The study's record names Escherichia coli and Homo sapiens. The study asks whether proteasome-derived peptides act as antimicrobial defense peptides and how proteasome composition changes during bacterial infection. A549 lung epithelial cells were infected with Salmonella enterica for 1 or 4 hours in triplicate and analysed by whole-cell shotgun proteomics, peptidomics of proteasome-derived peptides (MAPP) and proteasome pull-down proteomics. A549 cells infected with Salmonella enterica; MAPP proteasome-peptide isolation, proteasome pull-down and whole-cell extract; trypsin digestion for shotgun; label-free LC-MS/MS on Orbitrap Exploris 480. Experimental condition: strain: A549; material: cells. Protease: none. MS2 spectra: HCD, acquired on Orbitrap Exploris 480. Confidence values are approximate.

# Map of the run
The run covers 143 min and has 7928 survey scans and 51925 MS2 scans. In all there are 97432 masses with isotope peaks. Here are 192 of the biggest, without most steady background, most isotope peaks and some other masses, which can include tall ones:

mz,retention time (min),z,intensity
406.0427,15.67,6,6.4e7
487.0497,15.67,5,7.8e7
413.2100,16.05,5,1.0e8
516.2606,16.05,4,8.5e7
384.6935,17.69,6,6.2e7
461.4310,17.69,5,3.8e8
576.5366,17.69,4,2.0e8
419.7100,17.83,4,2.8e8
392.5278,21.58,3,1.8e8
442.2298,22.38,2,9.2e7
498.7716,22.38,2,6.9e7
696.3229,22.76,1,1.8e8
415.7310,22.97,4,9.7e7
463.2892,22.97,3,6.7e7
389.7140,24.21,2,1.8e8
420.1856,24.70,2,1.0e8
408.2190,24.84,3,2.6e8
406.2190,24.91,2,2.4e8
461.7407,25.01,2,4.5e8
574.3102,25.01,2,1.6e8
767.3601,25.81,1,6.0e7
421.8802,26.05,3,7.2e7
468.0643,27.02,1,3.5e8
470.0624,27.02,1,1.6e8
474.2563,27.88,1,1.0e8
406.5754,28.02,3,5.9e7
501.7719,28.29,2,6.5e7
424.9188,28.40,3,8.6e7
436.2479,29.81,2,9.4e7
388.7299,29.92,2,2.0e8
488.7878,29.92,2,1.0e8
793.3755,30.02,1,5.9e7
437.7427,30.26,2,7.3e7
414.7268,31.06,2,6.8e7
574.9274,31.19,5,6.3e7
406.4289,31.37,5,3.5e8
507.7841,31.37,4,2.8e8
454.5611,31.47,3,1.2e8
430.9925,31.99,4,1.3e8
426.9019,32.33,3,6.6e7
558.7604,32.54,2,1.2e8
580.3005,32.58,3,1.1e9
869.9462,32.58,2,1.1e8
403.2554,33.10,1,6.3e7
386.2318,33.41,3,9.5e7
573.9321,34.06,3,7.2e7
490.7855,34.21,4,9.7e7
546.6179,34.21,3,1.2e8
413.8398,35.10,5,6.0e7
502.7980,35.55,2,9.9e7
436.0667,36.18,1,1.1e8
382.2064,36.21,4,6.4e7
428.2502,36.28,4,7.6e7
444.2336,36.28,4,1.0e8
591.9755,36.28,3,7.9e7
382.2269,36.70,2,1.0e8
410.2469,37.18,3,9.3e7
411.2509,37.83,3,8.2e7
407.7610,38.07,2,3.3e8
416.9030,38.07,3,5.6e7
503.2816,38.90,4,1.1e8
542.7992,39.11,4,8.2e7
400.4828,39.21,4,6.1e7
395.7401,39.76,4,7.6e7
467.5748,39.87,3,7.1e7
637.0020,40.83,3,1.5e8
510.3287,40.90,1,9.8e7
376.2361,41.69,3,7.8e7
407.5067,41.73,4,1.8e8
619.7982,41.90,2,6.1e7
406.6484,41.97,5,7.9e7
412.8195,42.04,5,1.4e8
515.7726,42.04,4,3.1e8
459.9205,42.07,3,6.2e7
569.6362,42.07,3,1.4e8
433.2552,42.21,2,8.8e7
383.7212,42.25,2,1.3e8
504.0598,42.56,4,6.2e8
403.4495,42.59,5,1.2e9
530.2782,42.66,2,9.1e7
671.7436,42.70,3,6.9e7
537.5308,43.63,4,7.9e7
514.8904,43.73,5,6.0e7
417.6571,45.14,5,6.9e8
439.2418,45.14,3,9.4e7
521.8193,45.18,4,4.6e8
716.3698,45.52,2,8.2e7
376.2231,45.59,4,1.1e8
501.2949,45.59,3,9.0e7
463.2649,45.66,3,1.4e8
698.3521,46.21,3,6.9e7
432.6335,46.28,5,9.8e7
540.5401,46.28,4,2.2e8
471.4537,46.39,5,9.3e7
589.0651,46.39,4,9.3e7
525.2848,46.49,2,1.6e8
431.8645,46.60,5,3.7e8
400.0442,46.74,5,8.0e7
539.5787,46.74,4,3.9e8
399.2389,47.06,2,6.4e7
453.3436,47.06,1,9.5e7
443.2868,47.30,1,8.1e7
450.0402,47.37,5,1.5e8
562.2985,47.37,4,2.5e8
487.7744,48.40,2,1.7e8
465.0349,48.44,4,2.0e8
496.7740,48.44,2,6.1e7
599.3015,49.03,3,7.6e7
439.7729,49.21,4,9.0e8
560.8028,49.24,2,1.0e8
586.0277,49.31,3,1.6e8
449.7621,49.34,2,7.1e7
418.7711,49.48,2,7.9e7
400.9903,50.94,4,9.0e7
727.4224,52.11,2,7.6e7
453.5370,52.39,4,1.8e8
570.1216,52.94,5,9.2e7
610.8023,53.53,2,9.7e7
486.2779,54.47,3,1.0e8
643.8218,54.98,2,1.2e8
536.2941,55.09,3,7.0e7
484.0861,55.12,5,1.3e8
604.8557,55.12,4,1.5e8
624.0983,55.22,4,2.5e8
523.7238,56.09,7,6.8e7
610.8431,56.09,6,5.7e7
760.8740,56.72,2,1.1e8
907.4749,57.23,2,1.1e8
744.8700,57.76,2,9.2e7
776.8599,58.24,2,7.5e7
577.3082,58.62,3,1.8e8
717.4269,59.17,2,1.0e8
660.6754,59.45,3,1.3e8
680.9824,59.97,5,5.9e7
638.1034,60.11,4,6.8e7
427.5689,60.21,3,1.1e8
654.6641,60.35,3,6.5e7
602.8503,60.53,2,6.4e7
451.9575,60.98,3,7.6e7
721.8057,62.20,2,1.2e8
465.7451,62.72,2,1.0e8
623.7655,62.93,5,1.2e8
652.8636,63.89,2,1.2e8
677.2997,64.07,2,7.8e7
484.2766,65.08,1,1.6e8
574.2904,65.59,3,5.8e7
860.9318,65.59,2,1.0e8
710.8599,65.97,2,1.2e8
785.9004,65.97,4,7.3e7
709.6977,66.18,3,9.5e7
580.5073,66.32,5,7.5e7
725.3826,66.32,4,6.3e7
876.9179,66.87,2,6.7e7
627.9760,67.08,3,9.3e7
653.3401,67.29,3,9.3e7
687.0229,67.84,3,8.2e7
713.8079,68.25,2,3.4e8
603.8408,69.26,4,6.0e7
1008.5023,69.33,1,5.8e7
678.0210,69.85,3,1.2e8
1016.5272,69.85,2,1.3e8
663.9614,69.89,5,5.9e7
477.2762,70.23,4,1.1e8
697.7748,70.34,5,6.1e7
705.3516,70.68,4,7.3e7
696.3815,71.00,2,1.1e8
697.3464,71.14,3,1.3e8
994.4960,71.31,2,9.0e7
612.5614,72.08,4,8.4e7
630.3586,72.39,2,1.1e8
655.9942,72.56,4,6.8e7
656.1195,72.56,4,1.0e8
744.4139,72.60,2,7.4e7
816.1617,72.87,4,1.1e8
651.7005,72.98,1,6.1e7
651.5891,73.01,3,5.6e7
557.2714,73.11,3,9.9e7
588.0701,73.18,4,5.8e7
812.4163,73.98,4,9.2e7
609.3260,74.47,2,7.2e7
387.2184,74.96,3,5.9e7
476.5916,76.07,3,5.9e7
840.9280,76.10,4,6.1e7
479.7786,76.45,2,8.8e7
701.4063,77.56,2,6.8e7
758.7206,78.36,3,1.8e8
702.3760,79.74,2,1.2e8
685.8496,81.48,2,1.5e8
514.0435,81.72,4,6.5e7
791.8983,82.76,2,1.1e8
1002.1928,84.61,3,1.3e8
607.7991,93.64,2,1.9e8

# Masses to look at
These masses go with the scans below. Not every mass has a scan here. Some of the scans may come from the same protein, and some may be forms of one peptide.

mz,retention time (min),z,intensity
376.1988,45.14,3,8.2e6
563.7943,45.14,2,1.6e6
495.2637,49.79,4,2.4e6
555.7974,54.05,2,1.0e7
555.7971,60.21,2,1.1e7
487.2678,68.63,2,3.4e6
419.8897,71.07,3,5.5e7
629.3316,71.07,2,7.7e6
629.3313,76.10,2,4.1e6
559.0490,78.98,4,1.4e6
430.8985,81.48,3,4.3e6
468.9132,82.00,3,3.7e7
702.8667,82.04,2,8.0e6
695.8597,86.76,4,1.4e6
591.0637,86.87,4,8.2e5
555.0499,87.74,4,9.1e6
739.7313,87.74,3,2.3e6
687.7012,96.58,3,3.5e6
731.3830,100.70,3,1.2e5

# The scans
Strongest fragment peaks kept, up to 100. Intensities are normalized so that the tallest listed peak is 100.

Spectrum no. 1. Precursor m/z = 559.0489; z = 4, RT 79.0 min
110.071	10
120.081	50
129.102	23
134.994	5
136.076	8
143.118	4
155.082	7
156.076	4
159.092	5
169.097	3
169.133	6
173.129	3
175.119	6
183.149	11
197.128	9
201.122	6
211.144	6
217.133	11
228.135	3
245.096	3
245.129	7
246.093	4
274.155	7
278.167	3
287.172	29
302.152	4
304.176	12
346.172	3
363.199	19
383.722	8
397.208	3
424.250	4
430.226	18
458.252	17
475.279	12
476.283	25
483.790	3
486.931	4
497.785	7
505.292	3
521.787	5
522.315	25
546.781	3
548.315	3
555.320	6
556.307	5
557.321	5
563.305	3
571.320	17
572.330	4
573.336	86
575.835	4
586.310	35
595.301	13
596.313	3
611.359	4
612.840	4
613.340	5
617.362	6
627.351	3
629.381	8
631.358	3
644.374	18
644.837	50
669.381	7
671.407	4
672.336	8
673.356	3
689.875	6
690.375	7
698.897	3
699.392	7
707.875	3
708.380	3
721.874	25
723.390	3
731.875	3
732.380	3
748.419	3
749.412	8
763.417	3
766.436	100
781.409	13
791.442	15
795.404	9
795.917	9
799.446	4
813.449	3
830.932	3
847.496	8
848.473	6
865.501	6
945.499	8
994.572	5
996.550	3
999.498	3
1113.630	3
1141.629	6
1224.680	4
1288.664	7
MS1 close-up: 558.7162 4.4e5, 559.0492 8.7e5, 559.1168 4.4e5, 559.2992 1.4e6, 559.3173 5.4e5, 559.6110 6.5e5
Peptide candidates:
* VPFPRLHFFM(ox)PGFAPLTSR 99%
Peak labels:
- H immonium, 110.071
- F immonium, 120.081
- PG internal, 155.082
- AP internal, 169.097
- a_2, 169.133
- y_1, 175.119
- PL-CO internal, 183.149
- b_2, 197.128
- PL internal, 211.144
- M(ox)P internal, 245.096
- y_2-NH3, 245.129
- y_5-H2O 2+, 278.167
- y_5 2+, 287.172
- PGF internal, 302.152
- y_3-NH3, 346.172
- y_3, 363.199
- b_7 2+, 424.250
- b_10 3+, 430.226
- y_4, 476.283
- b_8 2+, 497.785
- y_10 2+, 546.781
- y_5-H2O, 555.320
- y_5-NH3, 556.307
- b_9 2+, 571.320
- y_5, 573.336
- y_6-NH3, 627.351
- y_6, 644.374
- b_10 2+, 644.837
- b_12 2+, 721.874
- y_7, 791.442
- b_13 2+, 795.404
- b_14 2+, 830.932
- b_7, 847.496
- y_8, 848.473
- b_8, 994.572
- a_9, 1113.630
- b_9, 1141.629
- b_10, 1288.664

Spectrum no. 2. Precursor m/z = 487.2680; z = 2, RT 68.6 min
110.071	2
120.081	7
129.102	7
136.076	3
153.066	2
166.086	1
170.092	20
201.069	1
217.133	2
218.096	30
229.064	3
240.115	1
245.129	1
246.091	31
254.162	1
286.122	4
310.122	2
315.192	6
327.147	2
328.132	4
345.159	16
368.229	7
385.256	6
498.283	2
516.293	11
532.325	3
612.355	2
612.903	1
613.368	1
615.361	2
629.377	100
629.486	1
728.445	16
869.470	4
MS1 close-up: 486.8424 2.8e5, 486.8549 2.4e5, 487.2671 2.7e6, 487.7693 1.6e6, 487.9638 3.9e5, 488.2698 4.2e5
Peptide candidates:
* NMVPFPRL 99%
Peak labels:
- F immonium, 120.081
- PF-CO internal, 217.133
- a_2, 218.096
- b_2-NH3, 229.064
- PF internal, 245.129
- b_2, 246.091
- PR internal, 254.162
- y_5 2+, 315.192
- b_3-H2O, 327.147
- b_3-NH3, 328.132
- b_3, 345.159
- y_3-NH3, 368.229
- y_3, 385.256
- PFPR internal, 498.283
- y_4, 532.325
- y_5-NH3, 612.355
- y_5, 629.377
- y_6, 728.445

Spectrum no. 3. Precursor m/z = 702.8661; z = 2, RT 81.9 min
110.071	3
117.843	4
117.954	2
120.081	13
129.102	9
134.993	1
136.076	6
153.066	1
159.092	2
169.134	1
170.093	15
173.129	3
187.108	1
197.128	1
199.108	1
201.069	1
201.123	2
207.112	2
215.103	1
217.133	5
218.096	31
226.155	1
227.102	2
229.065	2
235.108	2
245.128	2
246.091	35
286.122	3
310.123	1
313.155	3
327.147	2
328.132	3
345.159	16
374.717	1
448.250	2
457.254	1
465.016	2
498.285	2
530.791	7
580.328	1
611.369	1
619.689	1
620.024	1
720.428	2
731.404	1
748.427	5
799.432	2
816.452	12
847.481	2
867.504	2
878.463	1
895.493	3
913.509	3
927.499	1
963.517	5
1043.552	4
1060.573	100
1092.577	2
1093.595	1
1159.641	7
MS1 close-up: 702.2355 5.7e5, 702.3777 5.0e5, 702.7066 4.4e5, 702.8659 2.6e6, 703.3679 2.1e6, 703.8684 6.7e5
Compared with scan 2, this peptide measures about 431.20 Da heavier. Recurring here: scan 2's b_2 and b_3. Shifted by that mass, divided by the ion's charge: scan 2's y_3 to 816.452 (y_6 here), y_4 to 963.517 (y_7 here), y_5 to 1060.573 (y_8 here), y_5 2+ to 530.791 (y_8 2+ here), y_6 to 1159.641 (y_9 here).
Peptide candidates:
* NMVPFPRLHFF 99%
Peak labels:
- H immonium, 110.071
- F immonium, 120.081
- VP-CO internal, 169.134
- VP internal, 197.128
- PF-CO internal, 217.133
- a_2, 218.096
- b_2-NH3, 229.065
- PF internal, 245.128
- b_2, 246.091
- y_2, 313.155
- b_3-H2O, 327.147
- b_3-NH3, 328.132
- b_3, 345.159
- PFPR internal, 498.285
- y_8 2+, 530.791
- y_9 2+, 580.328
- PFPRL internal, 611.369
- PFPRLH internal, 748.427
- y_6-NH3, 799.432
- y_6, 816.452
- y_7, 963.517
- y_8-NH3, 1043.552
- y_8, 1060.573
- b_9, 1092.577
- y_9, 1159.641

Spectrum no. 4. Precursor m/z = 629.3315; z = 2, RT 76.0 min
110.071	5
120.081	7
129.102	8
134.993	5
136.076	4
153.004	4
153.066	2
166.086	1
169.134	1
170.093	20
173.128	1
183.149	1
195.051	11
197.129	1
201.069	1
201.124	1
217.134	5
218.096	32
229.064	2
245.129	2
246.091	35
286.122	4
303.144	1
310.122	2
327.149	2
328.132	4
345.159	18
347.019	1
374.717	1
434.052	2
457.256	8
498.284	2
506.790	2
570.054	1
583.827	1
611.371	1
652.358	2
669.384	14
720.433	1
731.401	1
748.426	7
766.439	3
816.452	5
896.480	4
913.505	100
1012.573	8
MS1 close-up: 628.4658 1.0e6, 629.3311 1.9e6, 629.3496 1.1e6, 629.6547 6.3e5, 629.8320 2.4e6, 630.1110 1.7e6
Relative to scan 3, this peptide measures about 147.07 Da lighter. Recurring here: that scan's b_2 and b_3. Moved by the same mass, divided by the ion's charge: that scan's y_2 to 166.086 (y_1 here), y_6 to 669.384 (y_5 here), y_7 to 816.452 (y_6 here), y_8 to 913.505 (y_7 here), y_8 2+ to 457.256 (y_7 2+ here).
Peptide candidates:
* NMVPFPRLHF 99%
Peak labels:
- H immonium, 110.071
- F immonium, 120.081
- y_1, 166.086
- VP-CO internal, 169.134
- VP internal, 197.129
- PF-CO internal, 217.134
- a_2, 218.096
- b_2-NH3, 229.064
- PF internal, 245.129
- b_2, 246.091
- y_2, 303.144
- b_3-H2O, 327.149
- b_3-NH3, 328.132
- b_3, 345.159
- y_7 2+, 457.256
- PFPR internal, 498.284
- y_8 2+, 506.790
- PFPRL internal, 611.371
- y_5-NH3, 652.358
- y_5, 669.384
- PFPRLH internal, 748.426
- y_6, 816.452
- y_7-NH3, 896.480
- y_7, 913.505
- y_8, 1012.573

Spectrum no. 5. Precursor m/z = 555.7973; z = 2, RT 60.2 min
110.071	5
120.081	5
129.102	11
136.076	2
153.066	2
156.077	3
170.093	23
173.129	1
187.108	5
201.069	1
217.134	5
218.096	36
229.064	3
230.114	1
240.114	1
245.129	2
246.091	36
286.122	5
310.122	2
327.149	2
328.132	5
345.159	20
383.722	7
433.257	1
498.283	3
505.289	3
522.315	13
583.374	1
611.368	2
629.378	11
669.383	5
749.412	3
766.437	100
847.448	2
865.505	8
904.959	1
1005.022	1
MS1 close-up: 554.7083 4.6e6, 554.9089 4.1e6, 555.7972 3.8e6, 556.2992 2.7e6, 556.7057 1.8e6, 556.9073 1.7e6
Against scan 2, the neutral mass is about 137.06 Da heavier. The peaks in common include scan 2's b_2 and b_3. Shifted by that mass, divided by the ion's charge: scan 2's y_3 to 522.315 (y_4 here), y_4 to 669.383 (y_5 here), y_5 to 766.437 (y_6 here), y_5 2+ to 383.722 (y_6 2+ here), y_6 to 865.505 (y_7 here).
Peptide candidates:
* NMVPFPRLH 99%
Peak labels:
- H immonium, 110.071
- F immonium, 120.081
- y_1, 156.077
- PF-CO internal, 217.134
- a_2, 218.096
- b_2-NH3, 229.064
- PF internal, 245.129
- b_2, 246.091
- b_3-H2O, 327.149
- b_3-NH3, 328.132
- b_3, 345.159
- y_6 2+, 383.722
- y_7 2+, 433.257
- PFPR internal, 498.283
- y_4-NH3, 505.289
- y_4, 522.315
- PFPRL internal, 611.368
- y_5, 669.383
- y_6-NH3, 749.412
- y_6, 766.437
- y_7, 865.505

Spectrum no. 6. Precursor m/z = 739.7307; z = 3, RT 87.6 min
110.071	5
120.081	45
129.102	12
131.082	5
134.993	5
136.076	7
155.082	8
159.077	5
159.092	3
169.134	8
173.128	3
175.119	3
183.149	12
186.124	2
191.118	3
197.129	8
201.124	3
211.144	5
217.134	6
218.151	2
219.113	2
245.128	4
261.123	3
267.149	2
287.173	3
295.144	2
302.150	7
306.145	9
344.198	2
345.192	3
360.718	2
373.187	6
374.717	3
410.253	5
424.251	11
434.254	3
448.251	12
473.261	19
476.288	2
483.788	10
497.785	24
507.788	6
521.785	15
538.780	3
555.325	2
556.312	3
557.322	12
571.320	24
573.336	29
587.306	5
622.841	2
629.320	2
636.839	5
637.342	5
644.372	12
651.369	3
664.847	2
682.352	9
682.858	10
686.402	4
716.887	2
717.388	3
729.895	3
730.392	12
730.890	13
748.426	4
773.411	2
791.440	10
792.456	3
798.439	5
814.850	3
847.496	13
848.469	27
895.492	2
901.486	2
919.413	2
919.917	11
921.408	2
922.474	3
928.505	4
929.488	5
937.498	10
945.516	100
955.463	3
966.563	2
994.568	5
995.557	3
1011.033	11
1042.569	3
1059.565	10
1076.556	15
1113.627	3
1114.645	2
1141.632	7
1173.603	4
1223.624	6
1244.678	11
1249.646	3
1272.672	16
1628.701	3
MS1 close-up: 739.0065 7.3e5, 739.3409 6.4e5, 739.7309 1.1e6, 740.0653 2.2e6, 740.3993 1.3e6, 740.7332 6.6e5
Compared with scan 1, the neutral mass is about 16.00 Da lighter. Shared peaks include scan 1's b_9 2+, y_1, y_4, y_5, y_5 2+, y_6, y_7 and y_8. Moved by the same mass, divided by the ion's charge: scan 1's b_10 to 1272.672, b_10 2+ to 636.839, y_10 2+ to 538.780.
Peptide candidates:
* VPFPRLHFFMPGFAPLTSR 99%
Peak labels:
- H immonium, 110.071
- F immonium, 120.081
- PG internal, 155.082
- a_2, 169.134
- y_1, 175.119
- PL-CO internal, 183.149
- FA-CO internal, 191.118
- b_2, 197.129
- PL internal, 211.144
- FA internal, 219.113
- y_2-NH3, 245.128
- FF-CO internal, 267.149
- y_5 2+, 287.173
- FF internal, 295.144
- PGF internal, 302.150
- b_3, 344.198
- y_3-H2O, 345.192
- PGFA internal, 373.187
- b_7 2+, 424.251
- y_9 2+, 473.261
- y_4, 476.288
- b_8 2+, 497.785
- y_10 2+, 538.780
- y_5-H2O, 555.325
- y_5-NH3, 556.312
- b_9 2+, 571.320
- y_5, 573.336
- b_10 2+, 636.839
- b_10 2+ 13C, 637.342
- y_6, 644.372
- PRLHF internal, 651.369
- PFPRLH internal, 748.426
- y_7, 791.440
- PRLHFF internal, 798.439
- b_7, 847.496
- y_8, 848.469
- y_16 2+, 937.498
- y_9, 945.516
- a_8, 966.563
- b_8, 994.568
- y_17 2+, 1011.033
- y_18 2+, 1059.565
- y_10, 1076.556
- b_9, 1141.632
- y_11, 1223.624
- a_10, 1244.678
- b_10, 1272.672

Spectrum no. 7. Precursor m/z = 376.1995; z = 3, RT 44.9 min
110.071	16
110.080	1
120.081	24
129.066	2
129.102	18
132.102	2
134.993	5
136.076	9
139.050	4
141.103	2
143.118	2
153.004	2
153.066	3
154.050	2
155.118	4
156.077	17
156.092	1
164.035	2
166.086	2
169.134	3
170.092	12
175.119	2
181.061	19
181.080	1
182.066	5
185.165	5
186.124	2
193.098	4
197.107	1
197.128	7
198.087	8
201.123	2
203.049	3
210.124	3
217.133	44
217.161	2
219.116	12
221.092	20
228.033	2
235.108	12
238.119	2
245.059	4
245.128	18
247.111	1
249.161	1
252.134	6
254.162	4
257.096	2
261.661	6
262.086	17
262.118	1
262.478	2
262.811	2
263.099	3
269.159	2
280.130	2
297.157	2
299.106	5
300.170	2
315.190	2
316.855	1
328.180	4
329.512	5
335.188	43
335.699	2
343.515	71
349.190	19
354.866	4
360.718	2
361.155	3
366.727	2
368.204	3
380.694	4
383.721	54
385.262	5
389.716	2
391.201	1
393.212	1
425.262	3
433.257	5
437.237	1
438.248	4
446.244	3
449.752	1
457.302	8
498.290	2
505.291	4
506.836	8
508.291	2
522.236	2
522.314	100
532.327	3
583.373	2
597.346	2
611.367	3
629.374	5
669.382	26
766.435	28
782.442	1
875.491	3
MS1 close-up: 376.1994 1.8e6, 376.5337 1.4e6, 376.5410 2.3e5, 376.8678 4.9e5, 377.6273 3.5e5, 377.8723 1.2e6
Compared with scan 5, this peptide measures about 16.00 Da heavier. Shared peaks include scan 5's y_1, y_4, y_5, y_6, y_6 2+ and y_7 2+. Moved by the same mass: that scan's b_2 to 262.086, b_3 to 361.155.
Peptide candidates:
* NM(ox)VPFPRLH 99%
Peak labels:
- H immonium, 110.071
- F immonium, 120.081
- y_1, 156.077
- b_2-CH4SO, 198.087
- b_2-NH3, 245.059
- y_4 2+, 261.661
- b_2, 262.086
- y_2, 269.159
- b_3-CH4SO, 297.157
- prec-CH4SO 3+, 354.866
- b_3, 361.155
- y_6 2+, 383.721
- y_3, 425.262
- y_7 2+, 433.257
- y_4-NH3, 505.291
- y_4, 522.314
- PFPRL internal, 611.367
- y_5, 669.382
- y_6, 766.435

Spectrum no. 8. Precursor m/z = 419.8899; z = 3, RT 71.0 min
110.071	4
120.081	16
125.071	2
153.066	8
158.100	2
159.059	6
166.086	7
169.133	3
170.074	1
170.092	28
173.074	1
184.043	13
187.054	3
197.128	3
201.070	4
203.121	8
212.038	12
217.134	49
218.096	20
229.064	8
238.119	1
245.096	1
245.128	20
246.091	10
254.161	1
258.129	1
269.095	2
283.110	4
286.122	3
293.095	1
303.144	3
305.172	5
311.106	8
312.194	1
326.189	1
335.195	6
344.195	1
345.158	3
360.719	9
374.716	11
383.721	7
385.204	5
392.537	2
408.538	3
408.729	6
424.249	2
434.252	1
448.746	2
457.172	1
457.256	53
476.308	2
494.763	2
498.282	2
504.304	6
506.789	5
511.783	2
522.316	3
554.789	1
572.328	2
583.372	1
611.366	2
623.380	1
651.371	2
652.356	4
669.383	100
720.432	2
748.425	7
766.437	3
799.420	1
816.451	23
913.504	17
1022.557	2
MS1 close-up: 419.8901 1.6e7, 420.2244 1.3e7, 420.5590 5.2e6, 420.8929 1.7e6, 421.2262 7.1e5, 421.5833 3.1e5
The same neutral mass as scan 4, at another charge, but 5 min earlier. Recurring here: that scan's b_3, y_1, y_2, y_5, y_6, y_7, y_7 2+ and y_8 2+.
Peptide candidates:
* NMVPFPRLHF 99%
Peak labels:
- H immonium, 110.071
- F immonium, 120.081
- y_1, 166.086
- VP-CO internal, 169.133
- VP internal, 197.128
- PF-CO internal, 217.134
- a_2, 218.096
- b_2-NH3, 229.064
- PF internal, 245.128
- b_2, 246.091
- PR internal, 254.161
- y_2, 303.144
- y_7 3+, 305.172
- y_5 2+, 335.195
- VPF internal, 344.195
- b_3, 345.158
- y_6 2+, 408.729
- y_7-NH3 2+, 448.746
- y_7 2+, 457.256
- y_8-NH3 2+, 498.282
- PRLH internal, 504.304
- y_8 2+, 506.789
- y_4, 572.328
- PFPRL internal, 611.366
- y_5-NH3, 652.356
- y_5, 669.383
- PFPRLH internal, 748.425
- y_6-NH3, 799.420
- y_6, 816.451
- y_7, 913.504

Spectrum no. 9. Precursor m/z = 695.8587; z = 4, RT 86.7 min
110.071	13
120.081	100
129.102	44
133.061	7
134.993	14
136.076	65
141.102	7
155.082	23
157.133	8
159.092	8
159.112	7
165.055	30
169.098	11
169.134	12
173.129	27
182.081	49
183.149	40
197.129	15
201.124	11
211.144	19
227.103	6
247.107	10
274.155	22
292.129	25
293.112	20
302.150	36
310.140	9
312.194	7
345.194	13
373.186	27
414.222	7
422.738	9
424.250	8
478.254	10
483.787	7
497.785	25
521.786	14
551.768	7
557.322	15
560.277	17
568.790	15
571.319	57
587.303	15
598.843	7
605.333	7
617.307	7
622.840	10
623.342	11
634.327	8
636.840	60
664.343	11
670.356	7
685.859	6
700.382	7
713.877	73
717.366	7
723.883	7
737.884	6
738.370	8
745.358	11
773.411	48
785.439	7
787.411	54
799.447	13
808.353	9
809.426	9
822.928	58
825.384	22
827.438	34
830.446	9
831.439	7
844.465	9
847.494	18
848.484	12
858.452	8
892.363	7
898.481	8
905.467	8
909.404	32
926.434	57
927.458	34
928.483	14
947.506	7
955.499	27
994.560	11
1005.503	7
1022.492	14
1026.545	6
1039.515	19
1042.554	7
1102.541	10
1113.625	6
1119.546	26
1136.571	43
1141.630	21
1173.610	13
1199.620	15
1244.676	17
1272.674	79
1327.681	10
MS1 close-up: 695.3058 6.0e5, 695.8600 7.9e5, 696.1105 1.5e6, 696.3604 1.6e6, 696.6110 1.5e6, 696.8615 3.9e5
Relative to scan 6, this peptide measures about 563.24 Da heavier. Shared peaks include that scan's b_7, b_7 2+, b_8, b_8 2+, b_9, b_9 2+, b_10 and b_10 2+. Shifted by that mass, divided by the ion's charge: scan 6's y_4 to 1039.515 (y_9 here), y_5 to 1136.571 (y_10 here), y_5 2+ to 568.790 (y_10 2+ here).
Peptide candidates:
* VPFPRLHFFMPGFAPLTSRGSQQY 99%
Peak labels:
- H immonium, 110.071
- F immonium, 120.081
- Y immonium, 136.076
- AP-CO internal, 141.102
- PG internal, 155.082
- AP internal, 169.098
- a_2, 169.134
- y_1, 182.081
- PL-CO internal, 183.149
- b_2, 197.129
- PL internal, 211.144
- y_2-H2O, 292.129
- y_2-NH3, 293.112
- PGF internal, 302.150
- y_2, 310.140
- PLT internal, 312.194
- PGFA internal, 373.186
- b_7 2+, 424.250
- b_8 2+, 497.785
- y_10-NH3 2+, 560.277
- y_10 2+, 568.790
- b_9 2+, 571.319
- b_10 2+, 636.840
- b_12 2+, 713.877
- b_13 2+, 787.411
- y_7-NH3, 808.353
- b_14 2+, 822.928
- y_7, 825.384
- b_7, 847.494
- y_8-NH3, 909.404
- y_8, 926.434
- b_8, 994.560
- y_9-NH3, 1022.492
- y_9, 1039.515
- y_10-NH3, 1119.546
- y_10, 1136.571
- b_9, 1141.630
- a_10, 1244.676
- b_10, 1272.674

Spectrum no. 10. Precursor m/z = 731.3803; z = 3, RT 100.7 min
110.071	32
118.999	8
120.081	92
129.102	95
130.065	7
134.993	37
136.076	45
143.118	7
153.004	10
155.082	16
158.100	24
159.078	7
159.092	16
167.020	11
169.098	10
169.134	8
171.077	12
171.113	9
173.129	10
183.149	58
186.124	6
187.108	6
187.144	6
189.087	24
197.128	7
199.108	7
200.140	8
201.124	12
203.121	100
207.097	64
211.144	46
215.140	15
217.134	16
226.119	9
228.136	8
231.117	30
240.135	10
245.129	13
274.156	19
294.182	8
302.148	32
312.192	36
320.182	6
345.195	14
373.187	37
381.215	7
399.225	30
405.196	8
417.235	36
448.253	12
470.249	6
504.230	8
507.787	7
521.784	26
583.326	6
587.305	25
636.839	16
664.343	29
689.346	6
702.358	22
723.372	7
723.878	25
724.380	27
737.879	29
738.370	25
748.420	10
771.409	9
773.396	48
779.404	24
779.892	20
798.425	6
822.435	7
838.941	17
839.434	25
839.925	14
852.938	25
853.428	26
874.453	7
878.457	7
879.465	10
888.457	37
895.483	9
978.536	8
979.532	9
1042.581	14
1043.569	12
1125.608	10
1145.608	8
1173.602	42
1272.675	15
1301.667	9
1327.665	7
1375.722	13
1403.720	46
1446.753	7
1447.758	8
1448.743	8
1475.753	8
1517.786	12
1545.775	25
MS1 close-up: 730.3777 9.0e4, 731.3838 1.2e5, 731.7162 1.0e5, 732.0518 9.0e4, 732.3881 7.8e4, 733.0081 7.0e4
Peptide candidates:
* MVPFPRLHFFMPGFAPLTS 99%
Peak labels:
- H immonium, 110.071
- F immonium, 120.081
- y_2-H2O, 189.087
- a_2, 203.121
- y_2, 207.097
- b_2, 231.117
- PLT-H2O internal, 294.182
- PLT internal, 312.192
- y_3, 320.182
- PGFA internal, 373.187
- y_4-H2O, 399.225
- y_4, 417.235
- PGFAPL internal, 583.326
- b_10 2+, 636.839
- b_11 2+, 702.358
- y_13-H2O 2+, 723.878
- y_13-H2O 2+ 13C, 724.380
- y_8-H2O, 771.409
- b_13 2+, 779.404
- b_14 2+, 852.938
- b_15 2+, 888.457
- b_8, 978.536
- b_8 13C, 979.532
- b_9, 1125.608
- b_10, 1272.675
- a_11, 1375.722
- b_11, 1403.720

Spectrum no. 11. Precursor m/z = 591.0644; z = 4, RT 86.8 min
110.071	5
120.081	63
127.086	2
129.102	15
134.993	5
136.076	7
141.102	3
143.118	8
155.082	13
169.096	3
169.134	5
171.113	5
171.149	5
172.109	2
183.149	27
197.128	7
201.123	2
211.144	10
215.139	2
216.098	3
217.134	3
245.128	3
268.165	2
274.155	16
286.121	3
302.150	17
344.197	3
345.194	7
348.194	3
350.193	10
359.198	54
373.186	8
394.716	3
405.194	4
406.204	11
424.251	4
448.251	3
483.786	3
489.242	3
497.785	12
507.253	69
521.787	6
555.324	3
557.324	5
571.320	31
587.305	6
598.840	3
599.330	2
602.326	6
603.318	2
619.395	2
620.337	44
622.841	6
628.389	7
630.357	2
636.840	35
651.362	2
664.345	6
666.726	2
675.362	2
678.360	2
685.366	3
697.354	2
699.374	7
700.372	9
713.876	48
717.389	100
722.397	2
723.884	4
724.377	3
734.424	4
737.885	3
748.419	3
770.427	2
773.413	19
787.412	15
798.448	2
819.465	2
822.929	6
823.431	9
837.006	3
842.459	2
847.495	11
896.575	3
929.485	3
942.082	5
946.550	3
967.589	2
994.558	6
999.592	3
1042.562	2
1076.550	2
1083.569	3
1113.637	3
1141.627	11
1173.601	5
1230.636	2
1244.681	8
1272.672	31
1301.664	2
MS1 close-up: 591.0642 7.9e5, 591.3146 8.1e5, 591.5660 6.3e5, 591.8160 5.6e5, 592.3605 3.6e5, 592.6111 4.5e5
Against scan 6, this peptide measures about 144.06 Da heavier. Shared peaks include that scan's b_7, b_7 2+, b_8, b_8 2+, b_9, b_9 2+, b_10 and b_10 2+. Shifted by that mass, divided by the ion's charge: scan 6's y_4 to 620.337 (y_6 here), y_5 to 717.389 (y_7 here), y_5 2+ to 359.198 (y_7 2+ here).
Peptide candidates:
* VPFPRLHFFMPGFAPLTSRGS 99%
Peak labels:
- H immonium, 110.071
- F immonium, 120.081
- PG-CO internal, 127.086
- AP-CO internal, 141.102
- PG internal, 155.082
- AP internal, 169.096
- a_2, 169.134
- PL-CO internal, 183.149
- b_2, 197.128
- PL internal, 211.144
- LT internal, 215.139
- y_5-H2O 2+, 245.128
- MPG internal, 286.121
- y_3-NH3, 302.150
- b_3, 344.197
- y_7-H2O 2+, 350.193
- y_7 2+, 359.198
- PGFA internal, 373.186
- y_8 2+, 394.716
- y_4, 406.204
- b_7 2+, 424.251
- y_5-H2O, 489.242
- b_8 2+, 497.785
- y_5, 507.253
- PLTSR internal, 555.324
- b_9 2+, 571.320
- y_6-H2O, 602.326
- y_6, 620.337
- b_10 2+, 636.840
- b_11 2+, 685.366
- y_7-H2O, 699.374
- b_12 2+, 713.876
- y_7, 717.389
- b_13 2+, 787.412
- b_14 2+, 822.929
- b_14 2+ 13C, 823.431
- b_7, 847.495
- b_8, 994.558
- a_9, 1113.637
- b_9, 1141.627
- a_10, 1244.681
- b_10, 1272.672

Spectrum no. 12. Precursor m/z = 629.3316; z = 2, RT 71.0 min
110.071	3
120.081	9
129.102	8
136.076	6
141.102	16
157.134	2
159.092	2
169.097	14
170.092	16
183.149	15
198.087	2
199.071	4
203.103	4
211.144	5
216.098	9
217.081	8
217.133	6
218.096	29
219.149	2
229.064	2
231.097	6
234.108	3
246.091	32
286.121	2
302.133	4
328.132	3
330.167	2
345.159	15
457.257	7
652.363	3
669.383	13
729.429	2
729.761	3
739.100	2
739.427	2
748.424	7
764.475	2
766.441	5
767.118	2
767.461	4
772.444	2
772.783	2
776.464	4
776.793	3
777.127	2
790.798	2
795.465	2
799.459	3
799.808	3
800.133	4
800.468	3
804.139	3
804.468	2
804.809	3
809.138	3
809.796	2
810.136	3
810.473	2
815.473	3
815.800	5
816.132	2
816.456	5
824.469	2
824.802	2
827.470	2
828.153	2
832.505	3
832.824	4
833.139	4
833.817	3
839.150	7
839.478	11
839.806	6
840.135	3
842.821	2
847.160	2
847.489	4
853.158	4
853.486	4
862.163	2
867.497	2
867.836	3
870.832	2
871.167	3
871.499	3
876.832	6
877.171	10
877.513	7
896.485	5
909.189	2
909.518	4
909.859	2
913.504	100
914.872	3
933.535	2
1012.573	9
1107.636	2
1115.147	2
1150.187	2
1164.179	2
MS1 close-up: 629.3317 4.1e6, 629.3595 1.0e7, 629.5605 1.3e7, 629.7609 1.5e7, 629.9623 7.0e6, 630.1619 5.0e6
The same precursor as scan 4, but 5 min earlier. Recurring here: that scan's b_2, b_3, y_5, y_6, y_7, y_7 2+ and y_8.
Peptide candidates:
* NMVPFPRLHF 90%
Peak labels:
- H immonium, 110.071
- F immonium, 120.081
- a_2, 218.096
- b_2-NH3, 229.064
- b_2, 246.091
- b_3-NH3, 328.132
- b_3, 345.159
- y_7 2+, 457.257
- y_5, 669.383
- PFPRLH internal, 748.424
- y_6, 816.456
- y_7-NH3, 896.485
- y_7, 913.504
- y_8, 1012.573

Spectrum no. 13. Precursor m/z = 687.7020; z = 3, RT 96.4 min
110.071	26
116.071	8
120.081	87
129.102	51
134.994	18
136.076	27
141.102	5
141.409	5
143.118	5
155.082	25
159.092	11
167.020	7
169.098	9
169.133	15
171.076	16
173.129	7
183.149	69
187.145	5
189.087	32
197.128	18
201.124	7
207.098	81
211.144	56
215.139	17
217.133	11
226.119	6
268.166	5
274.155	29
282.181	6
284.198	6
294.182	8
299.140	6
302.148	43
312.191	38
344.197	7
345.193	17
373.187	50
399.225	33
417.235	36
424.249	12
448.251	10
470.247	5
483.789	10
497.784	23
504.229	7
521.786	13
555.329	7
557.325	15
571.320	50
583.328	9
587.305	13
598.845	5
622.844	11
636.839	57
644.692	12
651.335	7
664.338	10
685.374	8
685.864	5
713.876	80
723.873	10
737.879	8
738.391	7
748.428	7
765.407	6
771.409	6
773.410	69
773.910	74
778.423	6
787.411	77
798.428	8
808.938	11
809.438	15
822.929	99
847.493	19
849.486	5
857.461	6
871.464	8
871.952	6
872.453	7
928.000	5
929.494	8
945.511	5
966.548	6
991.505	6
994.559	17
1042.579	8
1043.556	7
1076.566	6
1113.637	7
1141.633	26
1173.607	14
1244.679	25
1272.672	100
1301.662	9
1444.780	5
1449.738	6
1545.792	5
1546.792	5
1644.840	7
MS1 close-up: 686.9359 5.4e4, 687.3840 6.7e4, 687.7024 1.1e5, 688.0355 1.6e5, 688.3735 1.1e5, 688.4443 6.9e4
Relative to scan 10, this peptide measures about 131.03 Da lighter. The peaks in common include scan 10's y_2 and y_4. Shifted by that mass, divided by the ion's charge: scan 10's b_8 to 847.493 (b_7 here), b_9 to 994.559 (b_8 here), b_10 to 1141.633 (b_9 here), b_10 2+ to 571.320 (b_9 2+ here), b_11 to 1272.672 (b_10 here).
Peptide candidates:
* VPFPRLHFFMPGFAPLTS 90%
Peak labels:
- H immonium, 110.071
- F immonium, 120.081
- AP-CO internal, 141.102
- PG internal, 155.082
- AP internal, 169.098
- a_2, 169.133
- PL-CO internal, 183.149
- LT-CO internal, 187.145
- y_2-H2O, 189.087
- b_2, 197.128
- y_2, 207.098
- PL internal, 211.144
- LT internal, 215.139
- APL internal, 282.181
- PLT-H2O internal, 294.182
- PGF internal, 302.148
- PLT internal, 312.191
- b_3, 344.197
- PGFA internal, 373.187
- y_4-H2O, 399.225
- y_4, 417.235
- b_7 2+, 424.249
- b_8 2+, 497.784
- b_9 2+, 571.320
- PGFAPL internal, 583.328
- b_10 2+, 636.839
- b_12 2+, 713.876
- y_13-H2O 2+, 723.873
- PFPRLH internal, 748.428
- y_8-H2O, 771.409
- b_13 2+, 787.411
- b_14 2+, 822.929
- b_7, 847.493
- b_15 2+, 871.464
- b_16 2+, 928.000
- b_8, 994.559
- a_9, 1113.637
- b_9, 1141.633
- a_10, 1244.679
- b_10, 1272.672
- b_14, 1644.840

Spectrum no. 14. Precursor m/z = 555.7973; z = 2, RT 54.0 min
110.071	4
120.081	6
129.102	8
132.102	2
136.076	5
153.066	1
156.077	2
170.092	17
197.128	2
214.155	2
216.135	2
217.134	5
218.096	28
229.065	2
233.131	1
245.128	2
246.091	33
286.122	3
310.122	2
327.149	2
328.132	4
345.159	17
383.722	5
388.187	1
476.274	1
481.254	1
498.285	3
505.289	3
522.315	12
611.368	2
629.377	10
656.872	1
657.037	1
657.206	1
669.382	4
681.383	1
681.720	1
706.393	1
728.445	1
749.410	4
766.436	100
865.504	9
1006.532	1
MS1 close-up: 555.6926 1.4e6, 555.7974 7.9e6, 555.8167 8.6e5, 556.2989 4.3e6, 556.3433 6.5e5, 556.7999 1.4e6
The same precursor as scan 5, but 6 min earlier. Recurring here: scan 5's b_2, b_3, y_1, y_4, y_5, y_6, y_6 2+ and y_7.
Peptide candidates:
* NMVPFPRLH 99%
Peak labels:
- H immonium, 110.071
- F immonium, 120.081
- y_1, 156.077
- VP internal, 197.128
- PF-CO internal, 217.134
- a_2, 218.096
- b_2-NH3, 229.065
- PF internal, 245.128
- b_2, 246.091
- b_3-H2O, 327.149
- b_3-NH3, 328.132
- b_3, 345.159
- y_6 2+, 383.722
- PFPR internal, 498.285
- y_4-NH3, 505.289
- y_4, 522.315
- PFPRL internal, 611.368
- y_5, 669.382
- y_6-NH3, 749.410
- y_6, 766.436
- y_7, 865.504

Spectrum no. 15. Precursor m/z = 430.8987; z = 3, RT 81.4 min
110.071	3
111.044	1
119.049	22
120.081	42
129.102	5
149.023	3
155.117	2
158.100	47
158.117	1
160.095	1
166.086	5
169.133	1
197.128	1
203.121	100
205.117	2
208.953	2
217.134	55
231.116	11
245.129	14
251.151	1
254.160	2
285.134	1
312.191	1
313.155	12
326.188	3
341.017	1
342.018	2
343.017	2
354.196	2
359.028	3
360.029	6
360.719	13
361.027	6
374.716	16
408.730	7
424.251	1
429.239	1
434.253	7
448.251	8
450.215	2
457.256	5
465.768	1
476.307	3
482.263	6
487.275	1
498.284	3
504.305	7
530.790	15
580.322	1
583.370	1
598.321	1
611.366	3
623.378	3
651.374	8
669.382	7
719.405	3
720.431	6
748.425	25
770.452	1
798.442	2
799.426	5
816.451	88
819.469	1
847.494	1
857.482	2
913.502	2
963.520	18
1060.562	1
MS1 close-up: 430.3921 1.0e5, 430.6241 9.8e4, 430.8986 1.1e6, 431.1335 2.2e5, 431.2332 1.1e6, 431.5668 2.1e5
Compared with scan 3, the neutral mass is about 114.04 Da lighter. The peaks in common include that scan's y_2, y_6, y_7, y_8 2+ and y_9 2+. Shifted by that mass: that scan's b_3 to 231.116 (b_2 here).
Peptide candidates:
* MVPFPRLHFF 99%
Peak labels:
- H immonium, 110.071
- F immonium, 120.081
- y_1, 166.086
- VP-CO internal, 169.133
- VP internal, 197.128
- a_2, 203.121
- PF-CO internal, 217.134
- b_2, 231.116
- PF internal, 245.129
- LH internal, 251.151
- PR internal, 254.160
- HF internal, 285.134
- y_2, 313.155
- y_8 3+, 354.196
- y_6 2+, 408.730
- y_3, 450.215
- y_7 2+, 482.263
- PFPR internal, 498.284
- PRLH internal, 504.305
- y_8 2+, 530.790
- y_9 2+, 580.322
- PFPRL internal, 611.366
- PRLHF internal, 651.374
- y_5, 719.405
- PFPRLH internal, 748.425
- y_6-NH3, 799.426
- y_6, 816.451
- y_7, 963.520

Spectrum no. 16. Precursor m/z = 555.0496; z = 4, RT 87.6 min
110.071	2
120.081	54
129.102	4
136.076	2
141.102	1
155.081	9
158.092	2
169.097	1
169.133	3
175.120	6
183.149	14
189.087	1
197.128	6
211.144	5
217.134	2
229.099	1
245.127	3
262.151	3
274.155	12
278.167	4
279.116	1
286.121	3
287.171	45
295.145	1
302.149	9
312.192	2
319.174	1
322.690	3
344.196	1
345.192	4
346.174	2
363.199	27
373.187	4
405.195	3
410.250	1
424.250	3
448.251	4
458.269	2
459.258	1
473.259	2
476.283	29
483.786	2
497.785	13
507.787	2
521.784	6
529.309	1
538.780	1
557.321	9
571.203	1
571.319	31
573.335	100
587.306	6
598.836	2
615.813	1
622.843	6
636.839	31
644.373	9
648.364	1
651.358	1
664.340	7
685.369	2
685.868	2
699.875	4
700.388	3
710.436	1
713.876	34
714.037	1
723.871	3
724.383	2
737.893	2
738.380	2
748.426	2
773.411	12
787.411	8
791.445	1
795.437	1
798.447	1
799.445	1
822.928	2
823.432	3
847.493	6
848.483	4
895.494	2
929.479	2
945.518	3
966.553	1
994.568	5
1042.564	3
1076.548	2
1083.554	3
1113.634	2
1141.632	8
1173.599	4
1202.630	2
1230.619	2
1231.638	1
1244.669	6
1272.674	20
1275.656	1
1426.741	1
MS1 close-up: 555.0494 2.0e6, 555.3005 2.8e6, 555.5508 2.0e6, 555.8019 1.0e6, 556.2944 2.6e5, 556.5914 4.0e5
The same neutral mass as scan 6, in a different charge state and at about the same time. Shared peaks include that scan's y_5, y_5 2+, y_6, y_7, y_9, y_9 2+, y_10 and y_10 2+.
Peptide candidates:
* VPFPRLHFFMPGFAPLTSR 99%
Peak labels:
- H immonium, 110.071
- F immonium, 120.081
- AP-CO internal, 141.102
- PG internal, 155.081
- y_1-NH3, 158.092
- AP internal, 169.097
- a_2, 169.133
- y_1, 175.120
- PL-CO internal, 183.149
- TS internal, 189.087
- b_2, 197.128
- PL internal, 211.144
- MP internal, 229.099
- y_2-NH3, 245.127
- y_2, 262.151
- y_5-H2O 2+, 278.167
- FM internal, 279.116
- MPG internal, 286.121
- y_5 2+, 287.171
- FF internal, 295.145
- PGF internal, 302.149
- PLT internal, 312.192
- y_6 2+, 322.690
- b_3, 344.196
- y_3-H2O, 345.192
- y_3-NH3, 346.174
- y_3, 363.199
- PGFA internal, 373.187
- b_7 2+, 424.250
- y_4-H2O, 458.269
- y_4-NH3, 459.258
- y_9 2+, 473.259
- y_4, 476.283
- b_8 2+, 497.785
- y_10 2+, 538.780
- b_9 2+, 571.319
- y_5, 573.335
- b_10 2+, 636.839
- y_6, 644.373
- b_11 2+, 685.369
- b_11 2+ 13C, 685.868
- b_6, 710.436
- b_12 2+, 713.876
- PFPRLH internal, 748.426
- b_13 2+, 787.411
- y_7, 791.445
- b_14 2+, 822.928
- b_14 2+ 13C, 823.432
- b_7, 847.493
- y_9, 945.518
- b_8, 994.568
- y_10, 1076.548
- a_9, 1113.634
- b_9, 1141.632
- a_10, 1244.669
- b_10, 1272.674
- b_12, 1426.741

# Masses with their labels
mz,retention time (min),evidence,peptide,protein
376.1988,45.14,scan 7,NM(ox)VPFPRLH,TUBB (or a close relative)
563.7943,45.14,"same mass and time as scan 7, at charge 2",NM(ox)VPFPRLH,TUBB (or a close relative)
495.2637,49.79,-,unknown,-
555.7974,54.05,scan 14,NMVPFPRLH,TUBB (or a close relative)
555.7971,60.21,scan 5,NMVPFPRLH,TUBB (or a close relative)
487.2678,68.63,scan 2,NMVPFPRL,TUBB (or a close relative)
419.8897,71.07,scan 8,NMVPFPRLHF,TUBB (or a close relative)
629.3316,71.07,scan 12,NMVPFPRLHF,TUBB (or a close relative)
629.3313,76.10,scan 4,NMVPFPRLHF,TUBB (or a close relative)
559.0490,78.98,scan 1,VPFPRLHFFM(ox)PGFAPLTSR,TUBB (or a close relative)
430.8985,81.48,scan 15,MVPFPRLHFF,TUBB (or a close relative)
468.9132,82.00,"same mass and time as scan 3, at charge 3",NMVPFPRLHFF,TUBB (or a close relative)
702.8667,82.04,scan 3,NMVPFPRLHFF,TUBB (or a close relative)
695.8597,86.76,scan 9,VPFPRLHFFMPGFAPLTSRGSQQY,TUBB (or a close relative)
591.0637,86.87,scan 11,VPFPRLHFFMPGFAPLTSRGS,TUBB (or a close relative)
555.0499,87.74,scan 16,VPFPRLHFFMPGFAPLTSR,TUBB (or a close relative)
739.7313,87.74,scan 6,VPFPRLHFFMPGFAPLTSR,TUBB (or a close relative)
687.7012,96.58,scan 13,VPFPRLHFFMPGFAPLTS,TUBB (or a close relative)
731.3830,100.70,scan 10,MVPFPRLHFFMPGFAPLTS,TUBB (or a close relative)

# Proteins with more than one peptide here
- Scans 1, 2, 3, 4, 5, 6, 7, 8, 9, 10, 11, 12, 13, 14, 15 and 16: 10 peptides of Tubulin beta chain (TUBB, P07437). These scans cover residues 256-281 of its 444 residues. Each could also come from a close relative.